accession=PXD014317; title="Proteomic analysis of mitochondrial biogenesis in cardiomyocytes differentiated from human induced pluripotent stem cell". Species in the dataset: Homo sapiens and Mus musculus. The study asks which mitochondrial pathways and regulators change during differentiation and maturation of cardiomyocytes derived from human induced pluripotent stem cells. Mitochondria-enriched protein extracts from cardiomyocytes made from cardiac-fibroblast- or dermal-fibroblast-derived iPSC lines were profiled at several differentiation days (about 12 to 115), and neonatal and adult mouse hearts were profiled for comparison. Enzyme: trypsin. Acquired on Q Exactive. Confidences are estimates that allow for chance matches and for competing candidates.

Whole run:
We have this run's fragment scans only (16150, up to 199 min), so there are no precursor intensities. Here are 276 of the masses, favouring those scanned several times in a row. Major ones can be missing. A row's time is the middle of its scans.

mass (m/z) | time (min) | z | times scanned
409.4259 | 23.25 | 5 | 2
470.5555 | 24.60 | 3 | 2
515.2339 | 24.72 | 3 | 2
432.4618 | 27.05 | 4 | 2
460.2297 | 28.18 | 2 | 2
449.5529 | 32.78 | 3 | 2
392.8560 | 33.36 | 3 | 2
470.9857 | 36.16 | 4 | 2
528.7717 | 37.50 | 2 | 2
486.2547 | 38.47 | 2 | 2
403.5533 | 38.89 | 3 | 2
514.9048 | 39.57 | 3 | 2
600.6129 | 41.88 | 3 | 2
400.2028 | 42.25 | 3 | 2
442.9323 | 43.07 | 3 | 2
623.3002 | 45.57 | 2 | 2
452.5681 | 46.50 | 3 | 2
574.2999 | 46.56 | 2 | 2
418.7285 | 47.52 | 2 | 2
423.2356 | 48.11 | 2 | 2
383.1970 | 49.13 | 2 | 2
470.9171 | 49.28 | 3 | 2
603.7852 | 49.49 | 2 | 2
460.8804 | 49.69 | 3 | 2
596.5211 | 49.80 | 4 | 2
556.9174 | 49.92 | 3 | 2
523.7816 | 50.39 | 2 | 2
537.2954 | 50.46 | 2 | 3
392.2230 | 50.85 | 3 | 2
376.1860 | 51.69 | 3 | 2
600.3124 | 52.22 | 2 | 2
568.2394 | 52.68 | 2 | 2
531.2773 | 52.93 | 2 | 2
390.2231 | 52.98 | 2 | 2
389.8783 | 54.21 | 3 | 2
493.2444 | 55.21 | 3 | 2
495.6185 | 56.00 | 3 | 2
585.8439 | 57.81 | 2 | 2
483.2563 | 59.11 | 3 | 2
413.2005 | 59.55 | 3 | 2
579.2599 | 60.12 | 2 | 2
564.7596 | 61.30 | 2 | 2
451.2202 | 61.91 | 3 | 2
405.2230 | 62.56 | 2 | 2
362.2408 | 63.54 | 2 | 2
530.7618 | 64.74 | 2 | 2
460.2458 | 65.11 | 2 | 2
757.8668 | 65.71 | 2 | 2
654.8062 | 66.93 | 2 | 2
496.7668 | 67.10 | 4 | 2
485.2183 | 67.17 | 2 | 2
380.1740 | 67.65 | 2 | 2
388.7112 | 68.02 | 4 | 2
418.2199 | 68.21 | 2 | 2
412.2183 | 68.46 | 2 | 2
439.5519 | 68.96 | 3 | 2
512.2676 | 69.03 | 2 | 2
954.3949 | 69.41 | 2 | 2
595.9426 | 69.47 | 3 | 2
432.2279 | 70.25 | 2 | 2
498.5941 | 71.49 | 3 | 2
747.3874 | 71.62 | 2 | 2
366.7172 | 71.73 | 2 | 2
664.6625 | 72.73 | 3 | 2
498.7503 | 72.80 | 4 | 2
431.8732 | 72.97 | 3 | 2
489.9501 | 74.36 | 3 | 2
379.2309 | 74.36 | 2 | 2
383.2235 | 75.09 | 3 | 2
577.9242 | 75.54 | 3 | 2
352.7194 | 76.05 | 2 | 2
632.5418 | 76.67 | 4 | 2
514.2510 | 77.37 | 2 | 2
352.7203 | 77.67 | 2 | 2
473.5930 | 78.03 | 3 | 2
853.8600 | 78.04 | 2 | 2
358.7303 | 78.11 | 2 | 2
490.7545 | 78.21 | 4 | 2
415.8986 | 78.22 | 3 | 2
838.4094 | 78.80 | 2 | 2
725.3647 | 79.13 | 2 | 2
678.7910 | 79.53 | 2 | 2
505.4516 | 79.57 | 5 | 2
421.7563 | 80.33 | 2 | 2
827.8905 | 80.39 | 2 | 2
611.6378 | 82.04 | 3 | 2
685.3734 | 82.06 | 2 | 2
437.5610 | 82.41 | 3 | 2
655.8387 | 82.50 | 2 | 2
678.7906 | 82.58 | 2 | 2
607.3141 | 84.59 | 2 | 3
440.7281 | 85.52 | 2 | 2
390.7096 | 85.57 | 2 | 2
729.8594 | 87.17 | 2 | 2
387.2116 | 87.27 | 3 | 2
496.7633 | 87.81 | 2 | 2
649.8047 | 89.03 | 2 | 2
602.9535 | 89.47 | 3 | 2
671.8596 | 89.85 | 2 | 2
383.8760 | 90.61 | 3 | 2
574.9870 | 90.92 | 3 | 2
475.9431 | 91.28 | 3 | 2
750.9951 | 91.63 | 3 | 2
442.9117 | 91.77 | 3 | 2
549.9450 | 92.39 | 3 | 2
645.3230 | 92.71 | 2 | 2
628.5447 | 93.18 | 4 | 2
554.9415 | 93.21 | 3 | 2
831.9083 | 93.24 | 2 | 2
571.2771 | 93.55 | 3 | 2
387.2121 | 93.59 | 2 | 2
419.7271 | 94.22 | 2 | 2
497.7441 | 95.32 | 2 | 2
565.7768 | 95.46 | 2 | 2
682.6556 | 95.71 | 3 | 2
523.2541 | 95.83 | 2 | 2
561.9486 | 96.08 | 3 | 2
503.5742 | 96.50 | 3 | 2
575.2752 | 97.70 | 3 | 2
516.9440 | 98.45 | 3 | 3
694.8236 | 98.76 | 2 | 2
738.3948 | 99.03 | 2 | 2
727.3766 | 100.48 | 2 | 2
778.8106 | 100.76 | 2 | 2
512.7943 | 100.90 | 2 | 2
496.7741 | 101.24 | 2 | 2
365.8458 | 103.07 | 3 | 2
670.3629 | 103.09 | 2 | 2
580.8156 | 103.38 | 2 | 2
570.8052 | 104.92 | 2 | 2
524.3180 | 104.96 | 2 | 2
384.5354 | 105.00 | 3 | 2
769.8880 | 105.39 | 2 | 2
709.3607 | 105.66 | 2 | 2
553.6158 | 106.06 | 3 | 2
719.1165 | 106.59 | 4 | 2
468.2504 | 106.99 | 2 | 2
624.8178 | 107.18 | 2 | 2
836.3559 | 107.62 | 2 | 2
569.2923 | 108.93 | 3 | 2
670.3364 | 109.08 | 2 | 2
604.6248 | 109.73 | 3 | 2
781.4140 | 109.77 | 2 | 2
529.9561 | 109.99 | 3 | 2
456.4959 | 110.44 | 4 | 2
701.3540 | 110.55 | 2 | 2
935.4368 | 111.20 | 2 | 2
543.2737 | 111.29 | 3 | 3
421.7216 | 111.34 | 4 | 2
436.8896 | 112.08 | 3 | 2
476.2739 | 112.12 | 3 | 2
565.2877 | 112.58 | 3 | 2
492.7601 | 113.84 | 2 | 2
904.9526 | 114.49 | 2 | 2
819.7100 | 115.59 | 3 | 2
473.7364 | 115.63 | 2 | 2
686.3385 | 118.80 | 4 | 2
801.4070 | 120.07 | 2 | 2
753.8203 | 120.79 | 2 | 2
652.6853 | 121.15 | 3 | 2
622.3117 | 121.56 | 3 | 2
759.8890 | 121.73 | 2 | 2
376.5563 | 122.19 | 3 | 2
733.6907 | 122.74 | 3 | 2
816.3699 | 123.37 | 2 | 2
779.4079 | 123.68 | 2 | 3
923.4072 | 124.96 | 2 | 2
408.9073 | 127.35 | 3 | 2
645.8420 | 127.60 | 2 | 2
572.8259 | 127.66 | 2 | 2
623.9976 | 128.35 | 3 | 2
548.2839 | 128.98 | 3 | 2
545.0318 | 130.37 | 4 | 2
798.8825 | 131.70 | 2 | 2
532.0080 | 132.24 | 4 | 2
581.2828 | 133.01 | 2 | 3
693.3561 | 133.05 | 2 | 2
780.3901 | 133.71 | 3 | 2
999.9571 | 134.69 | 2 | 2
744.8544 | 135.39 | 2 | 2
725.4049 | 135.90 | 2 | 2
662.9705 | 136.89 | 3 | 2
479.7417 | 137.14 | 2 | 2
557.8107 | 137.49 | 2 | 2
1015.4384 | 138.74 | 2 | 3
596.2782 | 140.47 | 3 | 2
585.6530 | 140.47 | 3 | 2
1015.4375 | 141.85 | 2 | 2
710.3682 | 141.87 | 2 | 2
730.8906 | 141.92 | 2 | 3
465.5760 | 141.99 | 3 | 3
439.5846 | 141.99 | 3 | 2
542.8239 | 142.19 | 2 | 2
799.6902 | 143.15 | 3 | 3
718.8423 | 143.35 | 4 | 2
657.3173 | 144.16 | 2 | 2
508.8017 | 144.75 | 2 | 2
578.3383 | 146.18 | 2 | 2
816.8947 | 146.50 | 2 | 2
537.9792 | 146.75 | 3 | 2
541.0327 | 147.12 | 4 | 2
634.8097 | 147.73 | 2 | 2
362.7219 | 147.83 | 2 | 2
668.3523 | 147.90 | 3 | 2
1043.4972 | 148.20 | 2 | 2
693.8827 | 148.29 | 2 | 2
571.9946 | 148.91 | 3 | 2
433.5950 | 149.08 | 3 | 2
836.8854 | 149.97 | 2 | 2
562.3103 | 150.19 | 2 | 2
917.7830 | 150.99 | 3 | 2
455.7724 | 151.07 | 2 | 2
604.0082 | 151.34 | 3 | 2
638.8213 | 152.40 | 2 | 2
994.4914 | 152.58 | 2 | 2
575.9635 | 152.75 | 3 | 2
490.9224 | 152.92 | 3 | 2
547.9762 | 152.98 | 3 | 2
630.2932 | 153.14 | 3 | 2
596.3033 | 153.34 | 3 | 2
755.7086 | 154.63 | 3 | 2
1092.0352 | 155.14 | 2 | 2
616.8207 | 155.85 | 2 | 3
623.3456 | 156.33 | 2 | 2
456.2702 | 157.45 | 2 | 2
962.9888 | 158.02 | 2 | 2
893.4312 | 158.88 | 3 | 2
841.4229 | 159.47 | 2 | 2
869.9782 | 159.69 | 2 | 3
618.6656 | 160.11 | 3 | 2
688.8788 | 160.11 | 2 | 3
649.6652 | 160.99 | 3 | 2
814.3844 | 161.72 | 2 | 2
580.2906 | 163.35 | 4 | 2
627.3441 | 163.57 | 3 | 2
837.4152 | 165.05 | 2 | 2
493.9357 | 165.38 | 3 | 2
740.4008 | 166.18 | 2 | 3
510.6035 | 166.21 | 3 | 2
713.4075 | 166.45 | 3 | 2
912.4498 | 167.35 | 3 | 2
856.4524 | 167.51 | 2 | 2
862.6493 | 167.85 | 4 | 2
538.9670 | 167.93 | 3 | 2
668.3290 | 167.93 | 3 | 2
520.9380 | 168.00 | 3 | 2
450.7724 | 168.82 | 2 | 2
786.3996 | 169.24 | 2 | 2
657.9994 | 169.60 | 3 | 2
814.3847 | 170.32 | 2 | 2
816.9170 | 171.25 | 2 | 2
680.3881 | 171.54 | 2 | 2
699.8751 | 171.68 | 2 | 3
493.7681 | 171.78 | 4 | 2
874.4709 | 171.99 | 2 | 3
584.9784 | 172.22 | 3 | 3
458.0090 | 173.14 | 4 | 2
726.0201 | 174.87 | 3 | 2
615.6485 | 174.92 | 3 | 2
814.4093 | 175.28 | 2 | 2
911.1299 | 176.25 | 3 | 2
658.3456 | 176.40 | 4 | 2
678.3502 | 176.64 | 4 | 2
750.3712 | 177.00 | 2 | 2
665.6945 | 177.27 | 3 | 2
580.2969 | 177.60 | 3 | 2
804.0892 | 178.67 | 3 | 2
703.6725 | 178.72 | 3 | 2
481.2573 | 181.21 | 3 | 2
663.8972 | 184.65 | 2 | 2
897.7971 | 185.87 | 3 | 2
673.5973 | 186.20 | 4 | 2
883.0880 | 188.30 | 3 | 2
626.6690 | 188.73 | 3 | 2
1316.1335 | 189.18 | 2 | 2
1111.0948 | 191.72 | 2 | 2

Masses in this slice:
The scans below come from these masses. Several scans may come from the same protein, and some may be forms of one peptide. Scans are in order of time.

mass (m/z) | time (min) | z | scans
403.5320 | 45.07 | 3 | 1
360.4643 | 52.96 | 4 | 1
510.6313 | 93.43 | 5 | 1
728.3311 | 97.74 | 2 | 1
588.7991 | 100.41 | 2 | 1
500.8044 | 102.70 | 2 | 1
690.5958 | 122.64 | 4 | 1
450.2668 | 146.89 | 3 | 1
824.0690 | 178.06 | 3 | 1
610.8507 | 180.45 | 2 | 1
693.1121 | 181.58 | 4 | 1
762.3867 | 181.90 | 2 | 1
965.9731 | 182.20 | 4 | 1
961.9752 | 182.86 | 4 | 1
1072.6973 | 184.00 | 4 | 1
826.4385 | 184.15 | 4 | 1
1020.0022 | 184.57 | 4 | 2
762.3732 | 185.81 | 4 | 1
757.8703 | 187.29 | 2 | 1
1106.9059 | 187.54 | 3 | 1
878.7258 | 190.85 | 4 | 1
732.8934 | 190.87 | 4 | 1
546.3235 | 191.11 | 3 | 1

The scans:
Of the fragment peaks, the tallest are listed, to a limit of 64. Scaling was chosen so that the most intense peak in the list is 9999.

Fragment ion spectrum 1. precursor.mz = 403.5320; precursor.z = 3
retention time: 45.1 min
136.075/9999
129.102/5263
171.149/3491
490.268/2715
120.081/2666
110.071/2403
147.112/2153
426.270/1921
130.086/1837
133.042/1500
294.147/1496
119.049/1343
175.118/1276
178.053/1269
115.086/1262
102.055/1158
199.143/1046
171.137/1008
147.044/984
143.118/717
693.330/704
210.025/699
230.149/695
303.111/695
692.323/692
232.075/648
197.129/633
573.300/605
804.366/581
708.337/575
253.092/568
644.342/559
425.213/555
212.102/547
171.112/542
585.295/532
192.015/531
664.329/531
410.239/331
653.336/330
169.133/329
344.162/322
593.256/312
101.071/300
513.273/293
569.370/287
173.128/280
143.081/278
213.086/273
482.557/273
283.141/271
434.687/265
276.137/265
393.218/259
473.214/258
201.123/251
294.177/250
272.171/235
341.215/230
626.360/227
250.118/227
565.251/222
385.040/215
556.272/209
Peptide call: VVAAC[Carbamidomethyl]AM[Oxidation]PVM[Oxidation]K
Certainty: 99%
From: NADH-ubiquinone oxidoreductase 75 kDa subunit, mitochondrial (Ndufs1, Q91VD9)
Fragment assignments:
  129.102 y1-H2O
  130.086 y1-NH3
  133.042 imm. C(cam)
  147.112 y1
  171.149 a2
  199.143 b2
  230.149 y2-CH4SO
  276.137 y2-H2O
  294.147 y2
  303.111 internal-AAC[Carbamidomethyl]
  341.215 b4
  344.162 internal-M[Oxidation]PV
  393.218 y3
  426.270 y4-CH4SO
  434.687 y7(2+)
  490.268 y4
  573.300 y5-CH4SO
  644.342 y6-CH4SO
  708.337 y6
  804.366 y7-CH4SO

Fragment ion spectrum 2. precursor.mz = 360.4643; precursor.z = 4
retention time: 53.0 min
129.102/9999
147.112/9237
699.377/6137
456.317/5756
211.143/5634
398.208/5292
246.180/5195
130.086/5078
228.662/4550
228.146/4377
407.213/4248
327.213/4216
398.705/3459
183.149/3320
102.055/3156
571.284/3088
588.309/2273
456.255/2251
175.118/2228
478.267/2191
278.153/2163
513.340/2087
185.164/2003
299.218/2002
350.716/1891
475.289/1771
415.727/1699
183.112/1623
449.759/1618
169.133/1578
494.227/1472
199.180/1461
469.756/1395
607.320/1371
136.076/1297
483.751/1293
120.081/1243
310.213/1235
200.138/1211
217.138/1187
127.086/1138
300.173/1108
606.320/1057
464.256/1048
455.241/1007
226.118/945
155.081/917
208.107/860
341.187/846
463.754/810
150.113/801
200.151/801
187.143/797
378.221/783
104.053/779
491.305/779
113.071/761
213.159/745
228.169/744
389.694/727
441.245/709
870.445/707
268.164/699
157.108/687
Peptide call: RAVEDKNIGPLVK
Certainty: 99%
From: NADH-ubiquinone oxidoreductase 75 kDa subunit, mitochondrial (Ndufs1, Q91VD9)
Fragment assignments:
  102.055 imm. E
  127.086 internal-GP-CO
  129.102 y1-H2O
  130.086 y1-NH3
  147.112 y1
  155.081 internal-GP
  183.149 internal-PL-CO
  185.164 internal-LV-CO
  200.151 a2
  211.143 internal-PL
  213.159 internal-LV
  228.146 b2
  228.169 y2-H2O
  228.662 y4(2+)
  246.180 y2
  268.164 internal-IGP
  299.218 a3
  310.213 internal-PLV
  327.213 b3
  341.187 b6-H2O(2+)
  398.208 b7-H2O(2+)
  398.705 b7-NH3(2+)
  407.213 b7(2+)
  455.241 b8-NH3(2+)
  456.255 b4
  456.317 y4
  463.754 b8(2+)
  483.751 b9-NH3(2+)
  513.340 y5
  571.284 b5
  699.377 b6

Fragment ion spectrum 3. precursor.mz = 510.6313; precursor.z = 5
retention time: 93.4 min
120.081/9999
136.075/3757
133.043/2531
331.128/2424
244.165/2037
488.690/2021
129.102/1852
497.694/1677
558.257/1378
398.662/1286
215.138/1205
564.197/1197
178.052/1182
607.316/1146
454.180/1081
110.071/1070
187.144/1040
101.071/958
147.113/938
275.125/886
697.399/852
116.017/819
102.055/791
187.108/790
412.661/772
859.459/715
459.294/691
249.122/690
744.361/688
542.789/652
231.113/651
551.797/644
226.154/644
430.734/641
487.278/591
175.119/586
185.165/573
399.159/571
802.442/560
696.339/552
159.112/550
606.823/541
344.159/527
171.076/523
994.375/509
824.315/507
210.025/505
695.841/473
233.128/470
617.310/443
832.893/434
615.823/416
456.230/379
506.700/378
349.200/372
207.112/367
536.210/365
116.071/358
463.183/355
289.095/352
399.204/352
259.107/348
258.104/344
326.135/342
Peptide call: HHC[Carbamidomethyl]EPYTSFC[Carbamidomethyl]QEIYSHTKPK
Certainty: 99%
From: MICOS complex subunit Mic26 (Apoo, Q9DCZ4)
Fragment assignments:
  101.071 imm. Q
  102.055 imm. E
  110.071 imm. H
  120.081 imm. F
  129.102 y1-H2O
  133.043 imm. C(cam)
  136.075 imm. Y
  147.113 y1
  226.154 y2-H2O
  244.165 y2
  275.125 b2
  289.095 internal-C[Carbamidomethyl]Q
  331.128 b5(2+)
  349.200 y6(2+)
  412.661 b6(2+)
  430.734 y7(2+)
  454.180 b7-H2O(2+)
  463.183 b7(2+)
  487.278 y8(2+)
  497.694 b8-H2O(2+)
  506.700 b8(2+)
  542.789 y9-H2O(2+)
  551.797 y9(2+)
  564.197 b4
  606.823 y10-H2O(2+)
  607.316 y10-NH3(2+)
  615.823 y10(2+)
  695.841 y11(2+)
  696.339 y11(2+) M+1
  697.399 y6
  824.315 b6
  994.375 b8-H2O

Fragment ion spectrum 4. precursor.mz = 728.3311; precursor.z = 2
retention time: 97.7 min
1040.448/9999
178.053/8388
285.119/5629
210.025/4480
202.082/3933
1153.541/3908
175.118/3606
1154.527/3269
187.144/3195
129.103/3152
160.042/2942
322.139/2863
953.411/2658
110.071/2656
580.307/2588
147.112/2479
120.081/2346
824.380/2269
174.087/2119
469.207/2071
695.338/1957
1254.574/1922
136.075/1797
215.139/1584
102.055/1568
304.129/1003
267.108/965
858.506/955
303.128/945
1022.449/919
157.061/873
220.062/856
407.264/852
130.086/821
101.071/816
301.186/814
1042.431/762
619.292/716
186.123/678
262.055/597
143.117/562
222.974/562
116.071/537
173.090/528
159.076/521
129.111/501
Peptide call: NSTLSEEDYIER
Certainty: 99%
From: BCL2/adenovirus E1B 19 kDa protein-interacting protein 3 (Bnip3, O55003)
Fragment assignments:
  102.055 imm. E
  136.075 imm. Y
  174.087 a2
  175.118 y1
  187.144 internal-TL-CO
  202.082 b2
  215.139 internal-TL
  285.119 b3-H2O
  303.128 b3
  580.307 y4
  619.292 y10-NH3(2+)
  695.338 y5
  824.380 y6
  953.411 y7
  1022.449 y8-H2O
  1040.448 y8
  1153.541 y9
  1254.574 y10

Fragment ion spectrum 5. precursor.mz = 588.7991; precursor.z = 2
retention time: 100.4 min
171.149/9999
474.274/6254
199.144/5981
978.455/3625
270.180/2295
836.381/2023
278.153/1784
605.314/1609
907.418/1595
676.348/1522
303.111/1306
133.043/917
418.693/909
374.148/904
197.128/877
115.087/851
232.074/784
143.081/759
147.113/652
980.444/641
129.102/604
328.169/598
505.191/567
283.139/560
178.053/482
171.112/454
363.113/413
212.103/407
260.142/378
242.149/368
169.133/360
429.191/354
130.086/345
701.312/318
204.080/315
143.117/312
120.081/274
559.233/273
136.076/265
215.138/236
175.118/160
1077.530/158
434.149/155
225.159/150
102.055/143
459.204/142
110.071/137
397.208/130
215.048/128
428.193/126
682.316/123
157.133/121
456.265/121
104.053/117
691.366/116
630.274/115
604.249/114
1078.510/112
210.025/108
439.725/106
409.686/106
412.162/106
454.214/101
Against scan 1, the neutral mass is about 31.99 Da lighter. Recurring here: scan 1's b2 and y1. Moved by the same mass, divided by the ion's charge: that scan's y6 to 676.348, y7(2+) to 418.693.
Peptide call: VVAAC[Carbamidomethyl]AMPVMK
Certainty: 99%
From: NADH-ubiquinone oxidoreductase 75 kDa subunit, mitochondrial (Ndufs1, Q91VD9)
Fragment assignments:
  104.053 imm. M
  115.087 internal-AA-CO
  129.102 y1-H2O
  130.086 y1-NH3
  133.043 imm. C(cam)
  143.081 internal-AA
  143.117 internal-VA-CO
  147.113 y1
  169.133 internal-PV-CO
  171.112 internal-VA
  171.149 a2
  197.128 internal-PV
  199.144 b2
  204.080 internal-AC[Carbamidomethyl]-CO
  232.074 internal-AC[Carbamidomethyl]
  242.149 internal-VAA
  260.142 y2-H2O
  270.180 b3
  278.153 y2
  303.111 internal-AAC[Carbamidomethyl]
  328.169 internal-MPV
  363.113 internal-C[Carbamidomethyl]AM
  374.148 internal-AAC[Carbamidomethyl]A
  418.693 y7(2+)
  434.149 internal-AC[Carbamidomethyl]AM
  454.214 y8(2+)
  456.265 y4-H2O
  474.274 y4
  605.314 y5
  676.348 y6
  836.381 y7
  907.418 y8
  978.455 y9
  1077.530 y10

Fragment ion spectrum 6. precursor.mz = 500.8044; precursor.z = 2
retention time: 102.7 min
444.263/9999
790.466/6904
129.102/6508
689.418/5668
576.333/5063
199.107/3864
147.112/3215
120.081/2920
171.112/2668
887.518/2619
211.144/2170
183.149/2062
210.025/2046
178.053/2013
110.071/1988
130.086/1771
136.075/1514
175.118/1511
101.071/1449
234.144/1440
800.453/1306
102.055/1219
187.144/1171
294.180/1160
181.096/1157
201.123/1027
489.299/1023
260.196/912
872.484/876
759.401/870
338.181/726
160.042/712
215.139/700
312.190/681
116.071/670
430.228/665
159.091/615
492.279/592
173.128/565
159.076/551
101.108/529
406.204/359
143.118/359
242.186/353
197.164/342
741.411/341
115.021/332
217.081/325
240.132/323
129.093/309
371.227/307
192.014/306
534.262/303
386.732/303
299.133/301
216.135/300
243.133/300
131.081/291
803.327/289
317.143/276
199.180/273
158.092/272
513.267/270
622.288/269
Peptide call: IPTISTQLK
Certainty: 99%
From: Vinculin (Vcl, Q64727)
Fragment assignments:
  101.071 imm. Q
  101.108 imm. K
  129.102 y1-H2O
  130.086 y1-NH3
  147.112 y1
  171.112 internal-PT-CO
  173.128 internal-IS-CO
  181.096 internal-PT-H2O
  183.149 a2
  187.144 internal-TI-CO
  199.107 internal-PT
  201.123 internal-IS
  211.144 b2
  215.139 internal-TI
  242.186 y2-H2O
  260.196 y2
  294.180 b3-H2O
  299.133 internal-STQ-H2O
  312.190 b3
  317.143 internal-STQ
  371.227 y3-NH3
  386.732 y7-H2O(2+)
  430.228 internal-ISTQ
  444.263 y8(2+)
  489.299 y4
  576.333 y5
  689.418 y6
  741.411 b7
  790.466 y7
  887.518 y8

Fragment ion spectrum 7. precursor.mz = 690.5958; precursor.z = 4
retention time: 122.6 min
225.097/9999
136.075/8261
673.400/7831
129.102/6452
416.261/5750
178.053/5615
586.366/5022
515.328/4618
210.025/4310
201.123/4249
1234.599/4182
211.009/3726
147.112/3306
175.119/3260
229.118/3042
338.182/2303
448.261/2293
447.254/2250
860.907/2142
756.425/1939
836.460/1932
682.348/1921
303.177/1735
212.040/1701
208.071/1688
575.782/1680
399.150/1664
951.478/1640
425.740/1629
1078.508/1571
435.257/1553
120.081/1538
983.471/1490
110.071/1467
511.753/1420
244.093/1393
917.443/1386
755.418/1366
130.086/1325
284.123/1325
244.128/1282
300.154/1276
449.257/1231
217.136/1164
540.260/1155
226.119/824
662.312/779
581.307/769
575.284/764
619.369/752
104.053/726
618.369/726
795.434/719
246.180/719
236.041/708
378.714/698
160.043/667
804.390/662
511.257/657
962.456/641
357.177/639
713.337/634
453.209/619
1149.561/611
Peptide call: SHIDKTLMLNEDKPADDYSAVLQR
Certainty: 99%
From: Sarcalumenin (Srl, Q7TQ48)
Fragment assignments:
  104.053 imm. M
  110.071 imm. H
  136.075 imm. Y
  175.119 y1
  201.123 internal-ID-CO
  225.097 b2
  229.118 internal-ID
  244.093 internal-NE
  244.128 internal-DK
  284.123 internal-PAD
  303.177 y2
  338.182 b3
  357.177 internal-LNE
  399.150 internal-PADD
  416.261 y3
  453.209 b4
  515.328 y4
  581.307 b5
  586.366 y5
  673.400 y6
  682.348 b6
  795.434 b7
  836.460 y7
  860.907 y15(2+)
  917.443 y16(2+)
  951.478 y8
  962.456 b17(2+)
  1078.508 b19-H2O(2+)
  1234.599 y11

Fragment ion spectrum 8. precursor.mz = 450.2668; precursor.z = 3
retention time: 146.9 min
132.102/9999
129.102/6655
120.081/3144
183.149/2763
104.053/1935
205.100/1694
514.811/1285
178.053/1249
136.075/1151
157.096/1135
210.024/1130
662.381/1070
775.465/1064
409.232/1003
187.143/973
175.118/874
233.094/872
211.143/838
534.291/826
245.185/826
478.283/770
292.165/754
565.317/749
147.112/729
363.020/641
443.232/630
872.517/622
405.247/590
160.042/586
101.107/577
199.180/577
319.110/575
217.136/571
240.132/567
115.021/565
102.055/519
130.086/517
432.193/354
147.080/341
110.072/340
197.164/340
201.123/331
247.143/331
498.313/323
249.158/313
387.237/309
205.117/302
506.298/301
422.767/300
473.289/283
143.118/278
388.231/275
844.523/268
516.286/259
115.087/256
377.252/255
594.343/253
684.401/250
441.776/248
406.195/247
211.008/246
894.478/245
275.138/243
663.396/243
Peptide call: KYLEKPITMLL
Certainty: 99%
From: Dihydrolipoyllysine-residue acetyltransferase component of pyruvate dehydrogenase complex, mitochondrial (Dlat, Q8BMF4)
Fragment assignments:
  101.107 a1
  102.055 imm. E
  104.053 imm. M
  132.102 y1
  136.075 imm. Y
  245.185 y2
  275.138 b2-NH3
  292.165 b2
  377.252 a3
  387.237 b3-H2O
  405.247 b3
  406.195 internal-YLE
  443.232 internal-PITM
  478.283 b8-H2O(2+)
  506.298 a4
  516.286 b4-H2O
  534.291 b4
  662.381 b5
  844.523 a7
  872.517 b7

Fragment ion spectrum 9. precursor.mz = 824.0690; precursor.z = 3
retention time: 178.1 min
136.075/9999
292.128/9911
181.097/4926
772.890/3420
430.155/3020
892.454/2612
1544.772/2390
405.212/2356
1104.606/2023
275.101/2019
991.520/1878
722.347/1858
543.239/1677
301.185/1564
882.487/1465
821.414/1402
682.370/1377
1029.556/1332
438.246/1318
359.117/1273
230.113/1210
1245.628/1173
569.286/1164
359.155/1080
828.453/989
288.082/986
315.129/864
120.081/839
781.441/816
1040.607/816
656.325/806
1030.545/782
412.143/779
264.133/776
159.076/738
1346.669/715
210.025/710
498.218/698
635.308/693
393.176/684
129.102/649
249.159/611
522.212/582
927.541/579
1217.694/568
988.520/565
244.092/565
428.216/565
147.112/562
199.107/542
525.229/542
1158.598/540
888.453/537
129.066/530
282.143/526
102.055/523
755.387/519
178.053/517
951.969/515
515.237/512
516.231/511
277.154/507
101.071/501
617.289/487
Peptide call: YQLYTGAEPTTSEFTVLMHGPK
Certainty: 99%
From: Sarcalumenin (Srl, Q7TQ48)
Fragment assignments:
  101.071 imm. Q
  102.055 imm. E
  120.081 imm. F
  129.066 internal-GA
  129.102 y1-H2O
  136.075 imm. Y
  147.112 y1
  159.076 internal-TG
  181.097 internal-PT-H2O
  199.107 internal-PT
  230.113 internal-TGA
  249.159 internal-LY-CO
  264.133 a2
  275.101 b2-NH3
  277.154 internal-LY
  292.128 b2
  301.185 y3
  359.155 internal-TGAE
  393.176 internal-YTGA
  405.212 b3
  438.246 y4
  516.231 internal-PTTSE
  569.286 y5
  682.370 y6
  772.890 y14(2+)
  781.441 y7
  882.487 y8
  951.969 y18(2+)
  1029.556 y9
  1158.598 y10
  1245.628 y11
  1346.669 y12
  1544.772 y14

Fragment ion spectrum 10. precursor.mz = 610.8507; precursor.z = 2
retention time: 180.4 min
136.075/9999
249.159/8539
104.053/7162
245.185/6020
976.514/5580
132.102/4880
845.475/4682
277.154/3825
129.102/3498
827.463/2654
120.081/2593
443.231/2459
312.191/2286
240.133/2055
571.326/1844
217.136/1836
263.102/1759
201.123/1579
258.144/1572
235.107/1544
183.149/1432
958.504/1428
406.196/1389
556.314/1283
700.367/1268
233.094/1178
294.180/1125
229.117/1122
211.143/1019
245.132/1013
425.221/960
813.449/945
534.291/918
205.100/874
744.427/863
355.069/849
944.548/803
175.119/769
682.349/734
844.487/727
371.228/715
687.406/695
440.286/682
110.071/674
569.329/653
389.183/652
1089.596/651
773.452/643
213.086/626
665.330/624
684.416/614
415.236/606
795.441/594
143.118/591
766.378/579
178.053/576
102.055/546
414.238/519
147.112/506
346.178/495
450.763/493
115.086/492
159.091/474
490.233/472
Relative to scan 8, the neutral mass is about 128.09 Da lighter. The peaks in common include scan 8's y1 and y2. Shifted by that mass: scan 8's b3 to 277.154 (b2 here), b4 to 406.196 (b3 here), b5 to 534.291 (b4 here), b7 to 744.427 (b6 here).
Peptide call: YLEKPITMLL
Certainty: 99%
From: Dihydrolipoyllysine-residue acetyltransferase component of pyruvate dehydrogenase complex, mitochondrial (Dlat, Q8BMF4)
Fragment assignments:
  102.055 imm. E
  104.053 imm. M
  132.102 y1
  136.075 imm. Y
  183.149 internal-PI-CO
  205.100 internal-TM-CO
  211.143 internal-PI
  217.136 internal-ML-CO
  233.094 internal-TM
  240.133 internal-EK-H2O
  245.132 internal-ML
  245.185 y2
  249.159 a2
  258.144 internal-EK
  277.154 b2
  294.180 internal-PIT-H2O
  312.191 internal-PIT
  346.178 internal-ITM
  371.228 internal-LEK
  406.196 b3
  414.238 b7-H2O(2+)
  440.286 internal-KPIT
  443.231 internal-PITM
  534.291 b4
  556.314 internal-PITML
  687.406 y6
  744.427 b6
  827.463 b7-H2O
  845.475 b7
  944.548 y8
  958.504 b8-H2O
  976.514 b8
  1089.596 b9

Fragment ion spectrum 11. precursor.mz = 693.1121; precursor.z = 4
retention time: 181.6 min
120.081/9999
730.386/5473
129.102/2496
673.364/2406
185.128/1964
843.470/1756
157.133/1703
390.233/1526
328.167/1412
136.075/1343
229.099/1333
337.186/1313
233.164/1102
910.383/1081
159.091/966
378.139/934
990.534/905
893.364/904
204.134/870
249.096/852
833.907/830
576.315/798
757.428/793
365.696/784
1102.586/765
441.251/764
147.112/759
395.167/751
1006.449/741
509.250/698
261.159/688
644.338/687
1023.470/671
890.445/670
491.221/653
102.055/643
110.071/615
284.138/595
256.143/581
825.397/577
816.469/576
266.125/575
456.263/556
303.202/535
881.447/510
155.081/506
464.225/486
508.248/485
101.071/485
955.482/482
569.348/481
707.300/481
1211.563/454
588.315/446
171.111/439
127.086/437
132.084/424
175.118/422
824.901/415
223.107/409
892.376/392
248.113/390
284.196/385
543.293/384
Peptide call: QHEITDGEITSKPMVLFLGPWSVGK
Certainty: 99%
From: Sarcalumenin (Srl, Q7TQ48)
Fragment assignments:
  101.071 a1
  102.055 imm. E
  110.071 imm. H
  120.081 imm. F
  127.086 internal-GP-CO
  129.102 y1-H2O
  147.112 y1
  155.081 internal-GP
  159.091 imm. W
  171.111 internal-LG
  204.134 y2
  229.099 internal-PM
  233.164 internal-LF-CO
  248.113 b2-H2O
  249.096 b2-NH3
  256.143 internal-PW-CO
  261.159 internal-LF
  266.125 b2
  284.138 internal-PW
  303.202 y3
  328.167 internal-PMV
  337.186 y6(2+)
  365.696 y7(2+)
  378.139 b3-NH3
  390.233 y4
  395.167 b3
  441.251 internal-PMVL
  456.263 internal-KPMV
  491.221 b4-NH3
  508.248 b4
  576.315 y5
  673.364 y6
  707.300 b6-NH3
  730.386 y7
  824.901 b15-H2O(2+)
  825.397 b15-NH3(2+)
  833.907 b15(2+)
  843.470 y8
  881.447 b16-H2O(2+)
  890.445 b16(2+)
  892.376 b8-H2O
  893.364 b8-NH3
  910.383 b8
  990.534 y9
  1006.449 b9-NH3
  1023.470 b9

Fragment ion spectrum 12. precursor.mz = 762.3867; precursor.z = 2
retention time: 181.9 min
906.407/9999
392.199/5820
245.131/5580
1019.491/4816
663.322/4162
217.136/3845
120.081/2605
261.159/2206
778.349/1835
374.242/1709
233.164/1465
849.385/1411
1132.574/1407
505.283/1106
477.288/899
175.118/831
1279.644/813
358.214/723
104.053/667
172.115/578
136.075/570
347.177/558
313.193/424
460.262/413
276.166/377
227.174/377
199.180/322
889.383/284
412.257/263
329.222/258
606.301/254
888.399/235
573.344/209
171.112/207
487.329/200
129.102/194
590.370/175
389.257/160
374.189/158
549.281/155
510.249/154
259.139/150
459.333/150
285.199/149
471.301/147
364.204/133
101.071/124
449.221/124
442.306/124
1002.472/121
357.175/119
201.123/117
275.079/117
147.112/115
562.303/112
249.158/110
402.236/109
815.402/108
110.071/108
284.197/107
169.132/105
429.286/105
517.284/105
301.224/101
Peptide call: MLFLLGADGGC[Carbamidomethyl]ITR
Certainty: 99%
From: NADH-ubiquinone oxidoreductase 75 kDa subunit, mitochondrial (Ndufs1, Q91VD9)
Fragment assignments:
  104.053 imm. M
  120.081 imm. F
  171.112 internal-LG
  175.118 y1
  199.180 internal-LL-CO
  217.136 a2
  227.174 internal-LL
  233.164 internal-LF-CO
  245.131 b2
  259.139 y2-NH3
  261.159 internal-LF
  275.079 internal-GGC[Carbamidomethyl]
  276.166 y2
  284.197 internal-LLG
  357.175 internal-LGAD
  364.204 a3
  374.189 b3-H2O
  374.242 internal-LFL
  392.199 b3
  477.288 a4
  487.329 internal-LFLL
  505.283 b4
  510.249 y10(2+)
  549.281 y4
  606.301 y5
  663.322 y6
  778.349 y7
  849.385 y8
  888.399 y9-H2O
  889.383 y9-NH3
  906.407 y9
  1002.472 y10-NH3
  1019.491 y10
  1132.574 y11
  1279.644 y12

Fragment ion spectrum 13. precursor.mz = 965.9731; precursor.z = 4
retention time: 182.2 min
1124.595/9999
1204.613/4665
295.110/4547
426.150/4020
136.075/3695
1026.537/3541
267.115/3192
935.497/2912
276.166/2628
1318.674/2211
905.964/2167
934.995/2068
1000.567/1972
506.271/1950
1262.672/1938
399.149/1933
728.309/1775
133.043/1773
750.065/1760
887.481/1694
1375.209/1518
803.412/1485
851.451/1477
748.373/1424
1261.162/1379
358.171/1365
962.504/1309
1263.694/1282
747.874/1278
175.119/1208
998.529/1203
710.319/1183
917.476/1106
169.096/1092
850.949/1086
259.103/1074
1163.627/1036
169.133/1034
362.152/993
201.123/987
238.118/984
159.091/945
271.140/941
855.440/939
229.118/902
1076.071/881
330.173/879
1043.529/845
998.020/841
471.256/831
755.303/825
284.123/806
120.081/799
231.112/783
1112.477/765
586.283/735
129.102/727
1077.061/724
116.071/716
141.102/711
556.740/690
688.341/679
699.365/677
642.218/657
Peptide call: M[Oxidation]FMSELSGNVIDIC[Carbamidomethyl]PVGALTSKPYAFTARPWETR
Certainty: 95%
From: NADH-ubiquinone oxidoreductase 75 kDa subunit, mitochondrial (Ndufs1, Q91VD9)
Fragment assignments:
  120.081 imm. F
  133.043 imm. C(cam)
  136.075 imm. Y
  159.091 imm. W
  175.119 y1
  201.123 internal-LS
  229.118 internal-ID
  231.112 b2-CH4SO
  259.103 internal-SGN
  267.115 a2
  271.140 internal-GNV
  276.166 y2
  295.110 b2
  358.171 internal-SGNV
  362.152 b3-CH4SO
  426.150 b3
  642.218 b5
  688.341 y5
  747.874 y12(2+)
  748.373 y12(2+) M+1
  750.065 y20(3+)
  755.303 b6
  803.412 y21(3+)
  855.440 y14(2+)
  905.964 y15(2+)
  962.504 y16(2+)
  998.020 y17(2+)
  998.529 y17(2+) M+1
  1026.537 y18(2+)
  1076.071 y19(2+)
  1112.477 b10
  1124.595 y20(2+)
  1204.613 y21(2+)
  1261.162 y22(2+)
  1318.674 y23(2+)
  1375.209 y24(2+)

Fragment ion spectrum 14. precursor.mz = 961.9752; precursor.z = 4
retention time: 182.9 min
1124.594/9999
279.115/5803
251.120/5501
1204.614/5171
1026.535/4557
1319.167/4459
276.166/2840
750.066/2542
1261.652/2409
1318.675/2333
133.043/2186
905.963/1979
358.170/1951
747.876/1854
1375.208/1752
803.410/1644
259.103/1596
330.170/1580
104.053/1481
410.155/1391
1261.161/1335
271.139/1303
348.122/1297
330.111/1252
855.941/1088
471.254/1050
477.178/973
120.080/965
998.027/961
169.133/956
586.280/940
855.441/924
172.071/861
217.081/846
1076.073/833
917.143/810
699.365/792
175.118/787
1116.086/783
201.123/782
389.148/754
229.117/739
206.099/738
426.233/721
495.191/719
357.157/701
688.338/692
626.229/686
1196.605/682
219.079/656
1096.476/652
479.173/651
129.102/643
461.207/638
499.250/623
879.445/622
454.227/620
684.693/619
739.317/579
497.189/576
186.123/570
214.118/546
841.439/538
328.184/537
Compared with scan 13, this peptide measures about 15.99 Da lighter. Shared peaks include scan 13's y19(2+), y20(2+), y20(3+), y21(2+), y21(3+), y22(2+), y23(2+) and y24(2+). Moved by the same mass: scan 13's b2 to 279.115, b3 to 410.155, b5 to 626.229, b6 to 739.317, b10 to 1096.476.
Peptide call: MFMSELSGNVIDIC[Carbamidomethyl]PVGALTSKPYAFTARPWETR
Certainty: 99%
From: NADH-ubiquinone oxidoreductase 75 kDa subunit, mitochondrial (Ndufs1, Q91VD9)
Fragment assignments:
  104.053 imm. M
  120.080 imm. F
  133.043 imm. C(cam)
  172.071 internal-GN
  175.118 y1
  186.123 internal-NV-CO
  201.123 internal-LS
  214.118 internal-NV
  217.081 internal-SE
  219.079 internal-MS
  229.117 internal-ID
  251.120 a2
  259.103 internal-SGN
  271.139 internal-GNV
  276.166 y2
  279.115 b2
  328.184 internal-VID
  330.111 internal-MSE-H2O
  348.122 internal-MSE
  357.157 internal-C[Carbamidomethyl]PV
  358.170 internal-SGNV
  389.148 internal-DIC[Carbamidomethyl]
  410.155 b3
  461.207 internal-MSEL
  479.173 b4-H2O
  495.191 internal-FMSE
  497.189 b4
  626.229 b5
  684.693 y18(3+)
  688.338 y5
  739.317 b6
  747.876 y12(2+)
  750.066 y20(3+)
  803.410 y21(3+)
  855.441 y14(2+)
  855.941 y14(2+) M+1
  879.445 y23(3+)
  905.963 y15(2+)
  917.143 y24(3+)
  998.027 y17(2+)
  1026.535 y18(2+)
  1076.073 y19(2+)
  1096.476 b10
  1116.086 y20-NH3(2+)
  1124.594 y20(2+)
  1204.614 y21(2+)
  1261.161 y22(2+)
  1261.652 y22(2+) M+1
  1318.675 y23(2+)
  1319.167 y23(2+) M+1
  1375.208 y24(2+)

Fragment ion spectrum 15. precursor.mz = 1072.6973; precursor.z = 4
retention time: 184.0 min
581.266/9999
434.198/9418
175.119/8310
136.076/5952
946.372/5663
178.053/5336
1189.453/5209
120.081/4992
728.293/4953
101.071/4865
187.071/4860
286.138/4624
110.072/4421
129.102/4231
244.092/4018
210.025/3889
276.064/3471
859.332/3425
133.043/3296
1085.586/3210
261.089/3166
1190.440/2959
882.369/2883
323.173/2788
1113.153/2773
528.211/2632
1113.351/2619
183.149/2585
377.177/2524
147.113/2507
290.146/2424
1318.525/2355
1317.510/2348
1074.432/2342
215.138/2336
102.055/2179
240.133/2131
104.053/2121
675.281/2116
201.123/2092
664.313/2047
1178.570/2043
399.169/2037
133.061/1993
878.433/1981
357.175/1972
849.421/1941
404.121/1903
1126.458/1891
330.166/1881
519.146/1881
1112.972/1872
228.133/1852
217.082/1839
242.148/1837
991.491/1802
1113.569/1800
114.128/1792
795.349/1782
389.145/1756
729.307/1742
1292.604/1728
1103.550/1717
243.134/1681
Peptide call: EGVMEFLLANHPLDC[Carbamidomethyl]PIC[Carbamidomethyl]DQGGEC[Carbamidomethyl]DLQDQSMM[Oxidation]FGSDR
Certainty: 80%
Close rivals: EGVMEFLLANHPLDC[Carbamidomethyl]PIC[Carbamidomethyl]DQGGEC[Carbamidomethyl]DLQDQSM[Oxidation]MFGSDR, probability 5%
From: NADH-ubiquinone oxidoreductase 75 kDa subunit, mitochondrial (Ndufs1, Q91VD9)
Fragment assignments (best match):
  101.071 imm. Q
  102.055 a1
  104.053 imm. M
  110.072 imm. H
  120.081 imm. F
  133.043 imm. C(cam)
  175.119 y1
  187.071 b2
  242.148 internal-LQ
  244.092 internal-DQ
  261.089 internal-ME
  276.064 internal-DC[Carbamidomethyl]
  286.138 b3
  290.146 y2
  357.175 internal-DLQ
  377.177 y3
  389.145 internal-LDC[Carbamidomethyl]
  399.169 b4-H2O
  404.121 internal-C[Carbamidomethyl]DQ
  434.198 y4
  528.211 b5-H2O
  581.266 y5
  675.281 b6-H2O
  728.293 y6
  859.332 y7
  882.369 y8-CH4SO
  946.372 y8
  1074.432 y9
  1189.453 y10
  1317.510 y11
  1318.525 y11 M+1

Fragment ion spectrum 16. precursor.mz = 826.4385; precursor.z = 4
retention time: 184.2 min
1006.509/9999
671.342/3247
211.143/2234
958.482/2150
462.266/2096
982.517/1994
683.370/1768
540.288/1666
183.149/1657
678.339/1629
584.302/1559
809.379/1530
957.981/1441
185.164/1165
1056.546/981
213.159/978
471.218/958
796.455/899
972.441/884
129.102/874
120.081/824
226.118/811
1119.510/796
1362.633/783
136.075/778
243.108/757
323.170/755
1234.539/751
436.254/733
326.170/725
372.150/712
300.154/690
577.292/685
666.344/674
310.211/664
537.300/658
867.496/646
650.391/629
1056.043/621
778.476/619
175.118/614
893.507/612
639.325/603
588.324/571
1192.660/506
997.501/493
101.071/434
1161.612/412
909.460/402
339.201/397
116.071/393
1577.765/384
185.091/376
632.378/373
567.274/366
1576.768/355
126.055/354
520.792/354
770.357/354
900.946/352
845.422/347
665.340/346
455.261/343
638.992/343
Peptide call: LVNQEVLADPLVPPQLTIKDFYMTDSISR
Certainty: 99%
From: NADH-ubiquinone oxidoreductase 75 kDa subunit, mitochondrial (Ndufs1, Q91VD9)
Fragment assignments:
  101.071 imm. Q
  120.081 imm. F
  136.075 imm. Y
  175.118 y1
  183.149 internal-PL-CO
  185.164 a2
  211.143 internal-PL
  213.159 b2
  226.118 internal-PQ
  243.108 internal-NQ
  300.154 internal-LAD
  310.211 internal-PLV
  323.170 internal-PPQ
  326.170 internal-DPL
  339.201 internal-PQL
  372.150 internal-NQE
  436.254 internal-PPQL
  455.261 b4
  462.266 y4
  471.218 internal-VNQE
  537.300 internal-PPQLT
  567.274 b5-NH3
  577.292 y5
  584.302 b5
  632.378 internal-PLVPPQ
  638.992 y16(3+)
  639.325 y16(3+) M+1
  666.344 b6-NH3
  671.342 y17(3+)
  678.339 y6
  683.370 b6
  796.455 b7
  809.379 y7
  845.422 y14(2+)
  867.496 b8
  900.946 y15-NH3(2+)
  909.460 y15(2+)
  957.981 y16(2+)
  958.482 y16(2+) M+1
  972.441 y8
  982.517 b9
  997.501 y17-H2O(2+)
  1006.509 y17(2+)
  1056.043 y18(2+)
  1056.546 y18(2+) M+1
  1119.510 y9
  1192.660 b11
  1234.539 y10
  1362.633 y11
  1576.768 y13
  1577.765 y13 M+1

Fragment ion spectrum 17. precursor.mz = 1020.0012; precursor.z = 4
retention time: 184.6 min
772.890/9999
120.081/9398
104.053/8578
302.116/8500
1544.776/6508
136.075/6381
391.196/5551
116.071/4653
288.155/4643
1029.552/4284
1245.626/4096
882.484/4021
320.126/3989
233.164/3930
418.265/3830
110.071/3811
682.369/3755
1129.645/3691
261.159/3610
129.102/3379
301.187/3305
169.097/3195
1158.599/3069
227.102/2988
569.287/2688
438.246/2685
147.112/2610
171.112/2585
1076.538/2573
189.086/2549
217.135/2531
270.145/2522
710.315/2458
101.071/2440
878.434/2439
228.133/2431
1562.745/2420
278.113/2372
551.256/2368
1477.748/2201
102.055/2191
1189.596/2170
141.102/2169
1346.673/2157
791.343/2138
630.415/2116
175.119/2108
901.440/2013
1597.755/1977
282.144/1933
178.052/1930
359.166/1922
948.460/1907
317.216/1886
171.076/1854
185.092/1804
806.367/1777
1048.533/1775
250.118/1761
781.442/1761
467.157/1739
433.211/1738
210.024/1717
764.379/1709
Against scan 9, the neutral mass is about 1606.79 Da heavier. Shared peaks include scan 9's y7, y8, y9, y10, y11, y12, y14 and y14(2+).
Peptide call: STMINYLLGLEDTRYQLYTGAEPTTSEFTVLMHGPK
Certainty: 90%
From: Sarcalumenin (Srl, Q7TQ48)
Fragment assignments:
  101.071 imm. Q
  102.055 imm. E
  104.053 imm. M
  110.071 imm. H
  120.081 imm. F
  129.102 y1-H2O
  136.075 imm. Y
  147.112 y1
  171.076 b2-H2O
  171.112 internal-LG
  189.086 b2
  227.102 internal-EP
  228.133 internal-IN
  250.118 internal-NY-CO
  278.113 internal-NY
  301.187 y3
  302.116 b3-H2O
  320.126 b3
  391.196 internal-INY
  433.211 b4
  438.246 y4
  569.287 y5
  682.369 y6
  710.315 b6
  764.379 y14-NH3(2+)
  772.890 y14(2+)
  781.442 y7
  806.367 b7-NH3
  882.484 y8
  901.440 y17(2+)
  1029.552 y9
  1158.599 y10
  1245.626 y11
  1346.673 y12
  1544.776 y14
  1562.745 y28-NH3(2+)

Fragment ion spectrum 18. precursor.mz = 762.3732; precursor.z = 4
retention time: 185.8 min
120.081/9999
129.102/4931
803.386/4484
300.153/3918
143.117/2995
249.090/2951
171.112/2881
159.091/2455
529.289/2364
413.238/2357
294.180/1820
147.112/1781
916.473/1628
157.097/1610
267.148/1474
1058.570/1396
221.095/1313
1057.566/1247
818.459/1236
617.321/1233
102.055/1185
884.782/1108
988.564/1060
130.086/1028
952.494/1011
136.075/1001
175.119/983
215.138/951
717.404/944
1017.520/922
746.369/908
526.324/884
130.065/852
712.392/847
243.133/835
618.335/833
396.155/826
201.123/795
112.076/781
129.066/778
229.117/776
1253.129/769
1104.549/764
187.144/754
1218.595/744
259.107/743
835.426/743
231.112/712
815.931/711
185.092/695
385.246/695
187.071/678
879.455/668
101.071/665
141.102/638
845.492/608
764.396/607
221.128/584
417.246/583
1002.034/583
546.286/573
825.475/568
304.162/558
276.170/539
Peptide call: M[Oxidation]TFFSDGELVFKDIVEDPDKFYIFK
Certainty: 90%
From: Sarcalumenin (Srl, Q7TQ48)
Fragment assignments:
  102.055 imm. E
  120.081 imm. F
  129.102 y1-H2O
  130.086 y1-NH3
  136.075 imm. Y
  147.112 y1
  185.092 b2-CH4SO
  221.095 a2
  249.090 b2
  276.170 y2-H2O
  294.180 y2
  300.153 internal-GEL
  396.155 b3
  529.289 y8(2+)
  717.404 y5
  764.396 internal-PDKFYI
  835.426 y21(3+)
  845.492 y6
  952.494 y15(2+)
  1002.034 y16(2+)
  1057.566 y8
  1058.570 y17(2+)

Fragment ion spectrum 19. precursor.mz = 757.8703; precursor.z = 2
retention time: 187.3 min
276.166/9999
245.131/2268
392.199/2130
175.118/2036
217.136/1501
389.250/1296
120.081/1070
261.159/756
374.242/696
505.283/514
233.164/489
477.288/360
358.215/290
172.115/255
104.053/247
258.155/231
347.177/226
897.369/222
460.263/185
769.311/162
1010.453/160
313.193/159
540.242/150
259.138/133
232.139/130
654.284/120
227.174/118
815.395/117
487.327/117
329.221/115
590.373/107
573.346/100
Against scan 12, the neutral mass is about 9.03 Da lighter. Recurring here: that scan's b2, b3, b4, y1 and y2. Moved by the same mass: that scan's y4 to 540.242, y6 to 654.284, y7 to 769.311, y9 to 897.369, y10 to 1010.453.
Peptide call: MLFLLGADGGC[Trioxidation]ITR
Certainty: 90%
From: NADH-ubiquinone oxidoreductase 75 kDa subunit, mitochondrial (Ndufs1, Q91VD9)
Fragment assignments:
  104.053 imm. M
  120.081 imm. F
  175.118 y1
  217.136 a2
  227.174 internal-LL
  233.164 internal-LF-CO
  245.131 b2
  258.155 y2-H2O
  259.138 y2-NH3
  261.159 internal-LF
  276.166 y2
  374.242 internal-LFL
  389.250 y3
  392.199 b3
  477.288 a4
  487.327 internal-LFLL
  505.283 b4
  540.242 y4
  654.284 y6
  769.311 y7
  897.369 y9
  1010.453 y10

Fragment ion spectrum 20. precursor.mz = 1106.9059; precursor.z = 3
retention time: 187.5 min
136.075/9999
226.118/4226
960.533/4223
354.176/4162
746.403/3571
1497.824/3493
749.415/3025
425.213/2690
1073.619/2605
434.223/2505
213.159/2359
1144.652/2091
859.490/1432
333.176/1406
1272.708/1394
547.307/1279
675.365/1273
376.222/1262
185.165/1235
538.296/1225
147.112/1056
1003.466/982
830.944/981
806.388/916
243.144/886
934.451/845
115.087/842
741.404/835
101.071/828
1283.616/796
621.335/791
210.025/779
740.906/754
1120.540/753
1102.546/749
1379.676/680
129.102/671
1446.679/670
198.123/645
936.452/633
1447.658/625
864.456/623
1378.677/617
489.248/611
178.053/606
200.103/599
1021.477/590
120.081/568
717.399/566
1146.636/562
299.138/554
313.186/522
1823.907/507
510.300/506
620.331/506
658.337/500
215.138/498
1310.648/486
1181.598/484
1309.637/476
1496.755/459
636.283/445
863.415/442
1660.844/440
Peptide call: LVYPPFFM[Oxidation]GLGASVYYPQQAITIAQITGEK
Certainty: 99%
From: MICOS complex subunit Mic26 (Apoo, Q9DCZ4)
Fragment assignments:
  101.071 imm. Q
  120.081 imm. F
  129.102 y1-H2O
  136.075 imm. Y
  147.112 y1
  185.165 a2
  198.123 internal-PQ-CO
  200.103 internal-QA
  213.159 b2
  215.138 internal-IT
  226.118 internal-PQ
  313.186 internal-QAI
  333.176 y3
  354.176 internal-PQQ
  376.222 b3
  425.213 internal-PQQA
  434.223 y4
  489.248 internal-PPFF
  538.296 internal-PQQAI
  547.307 y5
  636.283 internal-PPFFM[Oxidation]
  658.337 y6-NH3
  675.365 y6
  717.399 b6
  740.906 y14-NH3(2+)
  741.404 y14-NH3(2+) M+1
  746.403 y7
  749.415 y14(2+)
  830.944 y15(2+)
  859.490 y8
  864.456 b7
  960.533 y9
  1073.619 y10
  1144.652 y11
  1181.598 b10
  1272.708 y12
  1378.677 b13-H2O
  1379.676 b13-H2O M+1
  1497.824 y14

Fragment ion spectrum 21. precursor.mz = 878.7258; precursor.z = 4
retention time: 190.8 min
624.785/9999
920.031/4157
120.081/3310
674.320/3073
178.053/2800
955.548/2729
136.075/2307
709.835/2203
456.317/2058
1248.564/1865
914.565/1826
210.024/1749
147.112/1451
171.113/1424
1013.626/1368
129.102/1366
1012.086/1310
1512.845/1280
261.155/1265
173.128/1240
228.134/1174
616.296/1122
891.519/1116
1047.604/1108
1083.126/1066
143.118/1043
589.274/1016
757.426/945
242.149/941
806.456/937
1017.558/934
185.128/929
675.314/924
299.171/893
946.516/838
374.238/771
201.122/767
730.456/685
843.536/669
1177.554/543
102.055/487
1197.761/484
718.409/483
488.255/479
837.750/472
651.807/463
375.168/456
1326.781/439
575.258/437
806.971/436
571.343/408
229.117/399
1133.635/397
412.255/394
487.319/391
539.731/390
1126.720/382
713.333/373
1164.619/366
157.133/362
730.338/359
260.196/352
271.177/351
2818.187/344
Peptide call: VAGM[Oxidation]LQNFEGNAVAAIAGGLVDAEALVALKDLLNK
Certainty: 99%
From: NADH-ubiquinone oxidoreductase 75 kDa subunit, mitochondrial (Ndufs1, Q91VD9)
Fragment assignments:
  102.055 imm. E
  120.081 imm. F
  129.102 y1-H2O
  143.118 a2
  147.112 y1
  157.133 internal-AI-CO
  171.113 b2
  185.128 internal-AI
  228.134 b3
  229.117 internal-DL
  242.149 internal-LQ
  261.155 y2
  299.171 internal-IAGG
  374.238 y3
  375.168 b4
  487.319 y4
  488.255 b5
  713.333 b7-NH3
  730.456 y6
  806.456 y15(2+)
  843.536 y7
  891.519 y17(2+)
  914.565 y8
  920.031 y18(2+)
  955.548 y19(2+)
  1012.086 y20(2+)
  1013.626 y9
  1047.604 y21(2+)
  1083.126 y22(2+)
  1126.720 y10
  1197.761 y11
  1248.564 b12
  1326.781 y12
  1512.845 y14
Looks chimeric with: TVGMVAGDEESYEVFADLFDPVIK (3+, m/z 877.76): b2 201.122, y2 260.196, y4 456.317, y5 571.343, y6 718.409, y8 946.516, y9 1017.558

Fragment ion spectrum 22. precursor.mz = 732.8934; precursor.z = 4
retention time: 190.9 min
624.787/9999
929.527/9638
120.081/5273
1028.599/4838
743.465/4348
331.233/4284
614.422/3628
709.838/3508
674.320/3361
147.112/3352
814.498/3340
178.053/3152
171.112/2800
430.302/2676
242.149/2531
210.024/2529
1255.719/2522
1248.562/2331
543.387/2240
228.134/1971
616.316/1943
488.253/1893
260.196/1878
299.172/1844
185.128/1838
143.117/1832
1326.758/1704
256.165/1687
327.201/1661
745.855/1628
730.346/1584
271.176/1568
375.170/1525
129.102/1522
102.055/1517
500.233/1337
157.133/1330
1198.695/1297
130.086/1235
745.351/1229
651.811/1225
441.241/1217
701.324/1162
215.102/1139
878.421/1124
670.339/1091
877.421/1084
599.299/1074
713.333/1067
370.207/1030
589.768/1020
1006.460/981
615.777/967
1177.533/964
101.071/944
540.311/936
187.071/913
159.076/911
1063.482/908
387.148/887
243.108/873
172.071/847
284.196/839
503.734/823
Relative to scan 21, this peptide measures about 583.33 Da lighter. The peaks in common include that scan's b2, b3, b4, b5, b12 and y1. Moved by the same mass: that scan's y8 to 331.233 (y3 here), y9 to 430.302 (y4 here), y10 to 543.387 (y5 here), y11 to 614.422 (y6 here), y12 to 743.465 (y7 here).
Peptide call: VAGM[Oxidation]LQNFEGNAVAAIAGGLVDAEALVALK
Certainty: 99%
From: NADH-ubiquinone oxidoreductase 75 kDa subunit, mitochondrial (Ndufs1, Q91VD9)
Fragment assignments:
  101.071 imm. Q
  102.055 imm. E
  120.081 imm. F
  129.102 y1-H2O
  130.086 y1-NH3
  143.117 a2
  147.112 y1
  157.133 internal-AI-CO
  159.076 internal-EG-CO
  171.112 b2
  172.071 internal-GN
  185.128 internal-AI
  187.071 internal-EG
  215.102 internal-VD
  228.134 b3
  242.149 internal-LQ
  243.108 internal-QN
  256.165 internal-AAI
  260.196 y2
  284.196 internal-ALV
  299.172 internal-IAGG
  327.201 internal-AAIA
  331.233 y3
  375.170 b4
  387.148 internal-DAEA
  430.302 y4
  488.253 b5
  543.387 y5
  614.422 y6
  616.316 b6
  713.333 b7-NH3
  730.346 b7
  743.465 y7
  814.498 y8
  877.421 b8
  878.421 b8 M+1
  929.527 y9
  1006.460 b9
  1028.599 y10
  1063.482 b10
  1177.533 b11
  1198.695 y12
  1248.562 b12
  1255.719 y13
  1326.758 y14

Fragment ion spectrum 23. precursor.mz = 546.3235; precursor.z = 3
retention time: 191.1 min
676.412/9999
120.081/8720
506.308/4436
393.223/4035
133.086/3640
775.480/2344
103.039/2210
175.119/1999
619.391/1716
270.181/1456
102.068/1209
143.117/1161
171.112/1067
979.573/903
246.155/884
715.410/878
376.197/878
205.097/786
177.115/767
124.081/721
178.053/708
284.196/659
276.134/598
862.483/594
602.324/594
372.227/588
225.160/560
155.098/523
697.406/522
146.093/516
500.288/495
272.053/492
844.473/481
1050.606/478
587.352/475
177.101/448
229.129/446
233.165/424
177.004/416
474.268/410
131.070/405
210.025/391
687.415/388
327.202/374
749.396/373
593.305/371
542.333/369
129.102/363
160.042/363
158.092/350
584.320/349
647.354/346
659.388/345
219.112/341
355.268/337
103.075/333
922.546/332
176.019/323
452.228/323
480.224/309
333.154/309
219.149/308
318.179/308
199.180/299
Peptide call: LGVIGFAGFVGLLFAR
Certainty: 99%
From: MICOS complex subunit Mic26 (Apoo, Q9DCZ4)
Fragment assignments:
  120.081 imm. F
  143.117 a2
  158.092 y1-NH3
  171.112 b2
  175.119 y1
  177.101 internal-GF-CO
  205.097 internal-GF
  219.112 internal-FA
  229.129 y2-NH3
  246.155 y2
  270.181 b3
  276.134 internal-GFA
  284.196 internal-GLL
  318.179 internal-IGF
  327.202 internal-GVIG
  333.154 internal-GFAG
  376.197 y3-NH3
  393.223 y3
  506.308 y4
  587.352 b6
  619.391 y5
  659.388 y6-NH3
  676.412 y6
  687.415 a8
  697.406 b8-H2O
  715.410 b8
  775.480 y7
  844.473 b9-H2O
  862.483 b9
  922.546 y8
  979.573 y9
  1050.606 y10

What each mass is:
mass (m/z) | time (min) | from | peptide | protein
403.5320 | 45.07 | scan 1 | VVAAC[Carbamidomethyl]AM[Oxidation]PVM[Oxidation]K | Ndufs1
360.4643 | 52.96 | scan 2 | RAVEDKNIGPLVK | Ndufs1
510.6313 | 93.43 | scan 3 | HHC[Carbamidomethyl]EPYTSFC[Carbamidomethyl]QEIYSHTKPK | Apoo
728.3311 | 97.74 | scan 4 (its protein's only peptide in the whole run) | NSTLSEEDYIER | Bnip3 (rests on one peptide)
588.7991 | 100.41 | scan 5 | VVAAC[Carbamidomethyl]AMPVMK | Ndufs1
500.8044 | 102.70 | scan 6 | IPTISTQLK | Vcl
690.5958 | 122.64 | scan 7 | SHIDKTLMLNEDKPADDYSAVLQR | Srl
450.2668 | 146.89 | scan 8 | KYLEKPITMLL | Dlat
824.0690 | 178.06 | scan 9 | YQLYTGAEPTTSEFTVLMHGPK | Srl
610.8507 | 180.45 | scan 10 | YLEKPITMLL | Dlat
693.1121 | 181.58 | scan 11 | QHEITDGEITSKPMVLFLGPWSVGK | Srl
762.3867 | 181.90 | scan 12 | MLFLLGADGGC[Carbamidomethyl]ITR | Ndufs1
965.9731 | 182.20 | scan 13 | M[Oxidation]FMSELSGNVIDIC[Carbamidomethyl]PVGALTSKPYAFTARPWETR | Ndufs1
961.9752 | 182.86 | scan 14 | MFMSELSGNVIDIC[Carbamidomethyl]PVGALTSKPYAFTARPWETR | Ndufs1
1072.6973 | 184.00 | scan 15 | EGVMEFLLANHPLDC[Carbamidomethyl]PIC[Carbamidomethyl]DQGGEC[Carbamidomethyl]DLQDQSMM[Oxidation]FGSDR (site uncertain) | Ndufs1
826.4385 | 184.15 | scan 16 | LVNQEVLADPLVPPQLTIKDFYMTDSISR | Ndufs1
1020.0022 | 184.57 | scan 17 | STMINYLLGLEDTRYQLYTGAEPTTSEFTVLMHGPK | Srl
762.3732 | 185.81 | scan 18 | M[Oxidation]TFFSDGELVFKDIVEDPDKFYIFK | Srl
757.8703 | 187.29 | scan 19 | MLFLLGADGGC[Trioxidation]ITR | Ndufs1
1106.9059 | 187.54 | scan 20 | LVYPPFFM[Oxidation]GLGASVYYPQQAITIAQITGEK | Apoo
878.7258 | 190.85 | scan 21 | VAGM[Oxidation]LQNFEGNAVAAIAGGLVDAEALVALKDLLNK | Ndufs1
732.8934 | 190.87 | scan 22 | VAGM[Oxidation]LQNFEGNAVAAIAGGLVDAEALVALK | Ndufs1
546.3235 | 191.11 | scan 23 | LGVIGFAGFVGLLFAR | Apoo

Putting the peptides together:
- Scans 1, 2, 5, 12, 13, 14, 15, 16, 19, 21 and 22: 8 peptides of NADH-ubiquinone oxidoreductase 75 kDa subunit, mitochondrial (Ndufs1, Q91VD9). These scans cover residues 88-98, 114-150, 158-170, 213-246, 326-360, 544-557 and 674-702 of its 727 residues.
- Scans 3, 20 and 23: 3 peptides of MICOS complex subunit Mic26 (Apoo, Q9DCZ4). These scans cover residues 69-88, 114-129 and 136-165 of its 198 residues.
- Scans 7, 9, 11, 17 and 18: 5 peptides of Sarcalumenin (Srl, Q7TQ48). These scans cover residues 35-58, 81-141 and 357-381 of its 472 residues.
- Scans 8 and 10: 2 peptides of Dihydrolipoyllysine-residue acetyltransferase component of pyruvate dehydrogenase complex, mitochondrial (Dlat, Q8BMF4). These scans cover residues 632-642 of its 642 residues.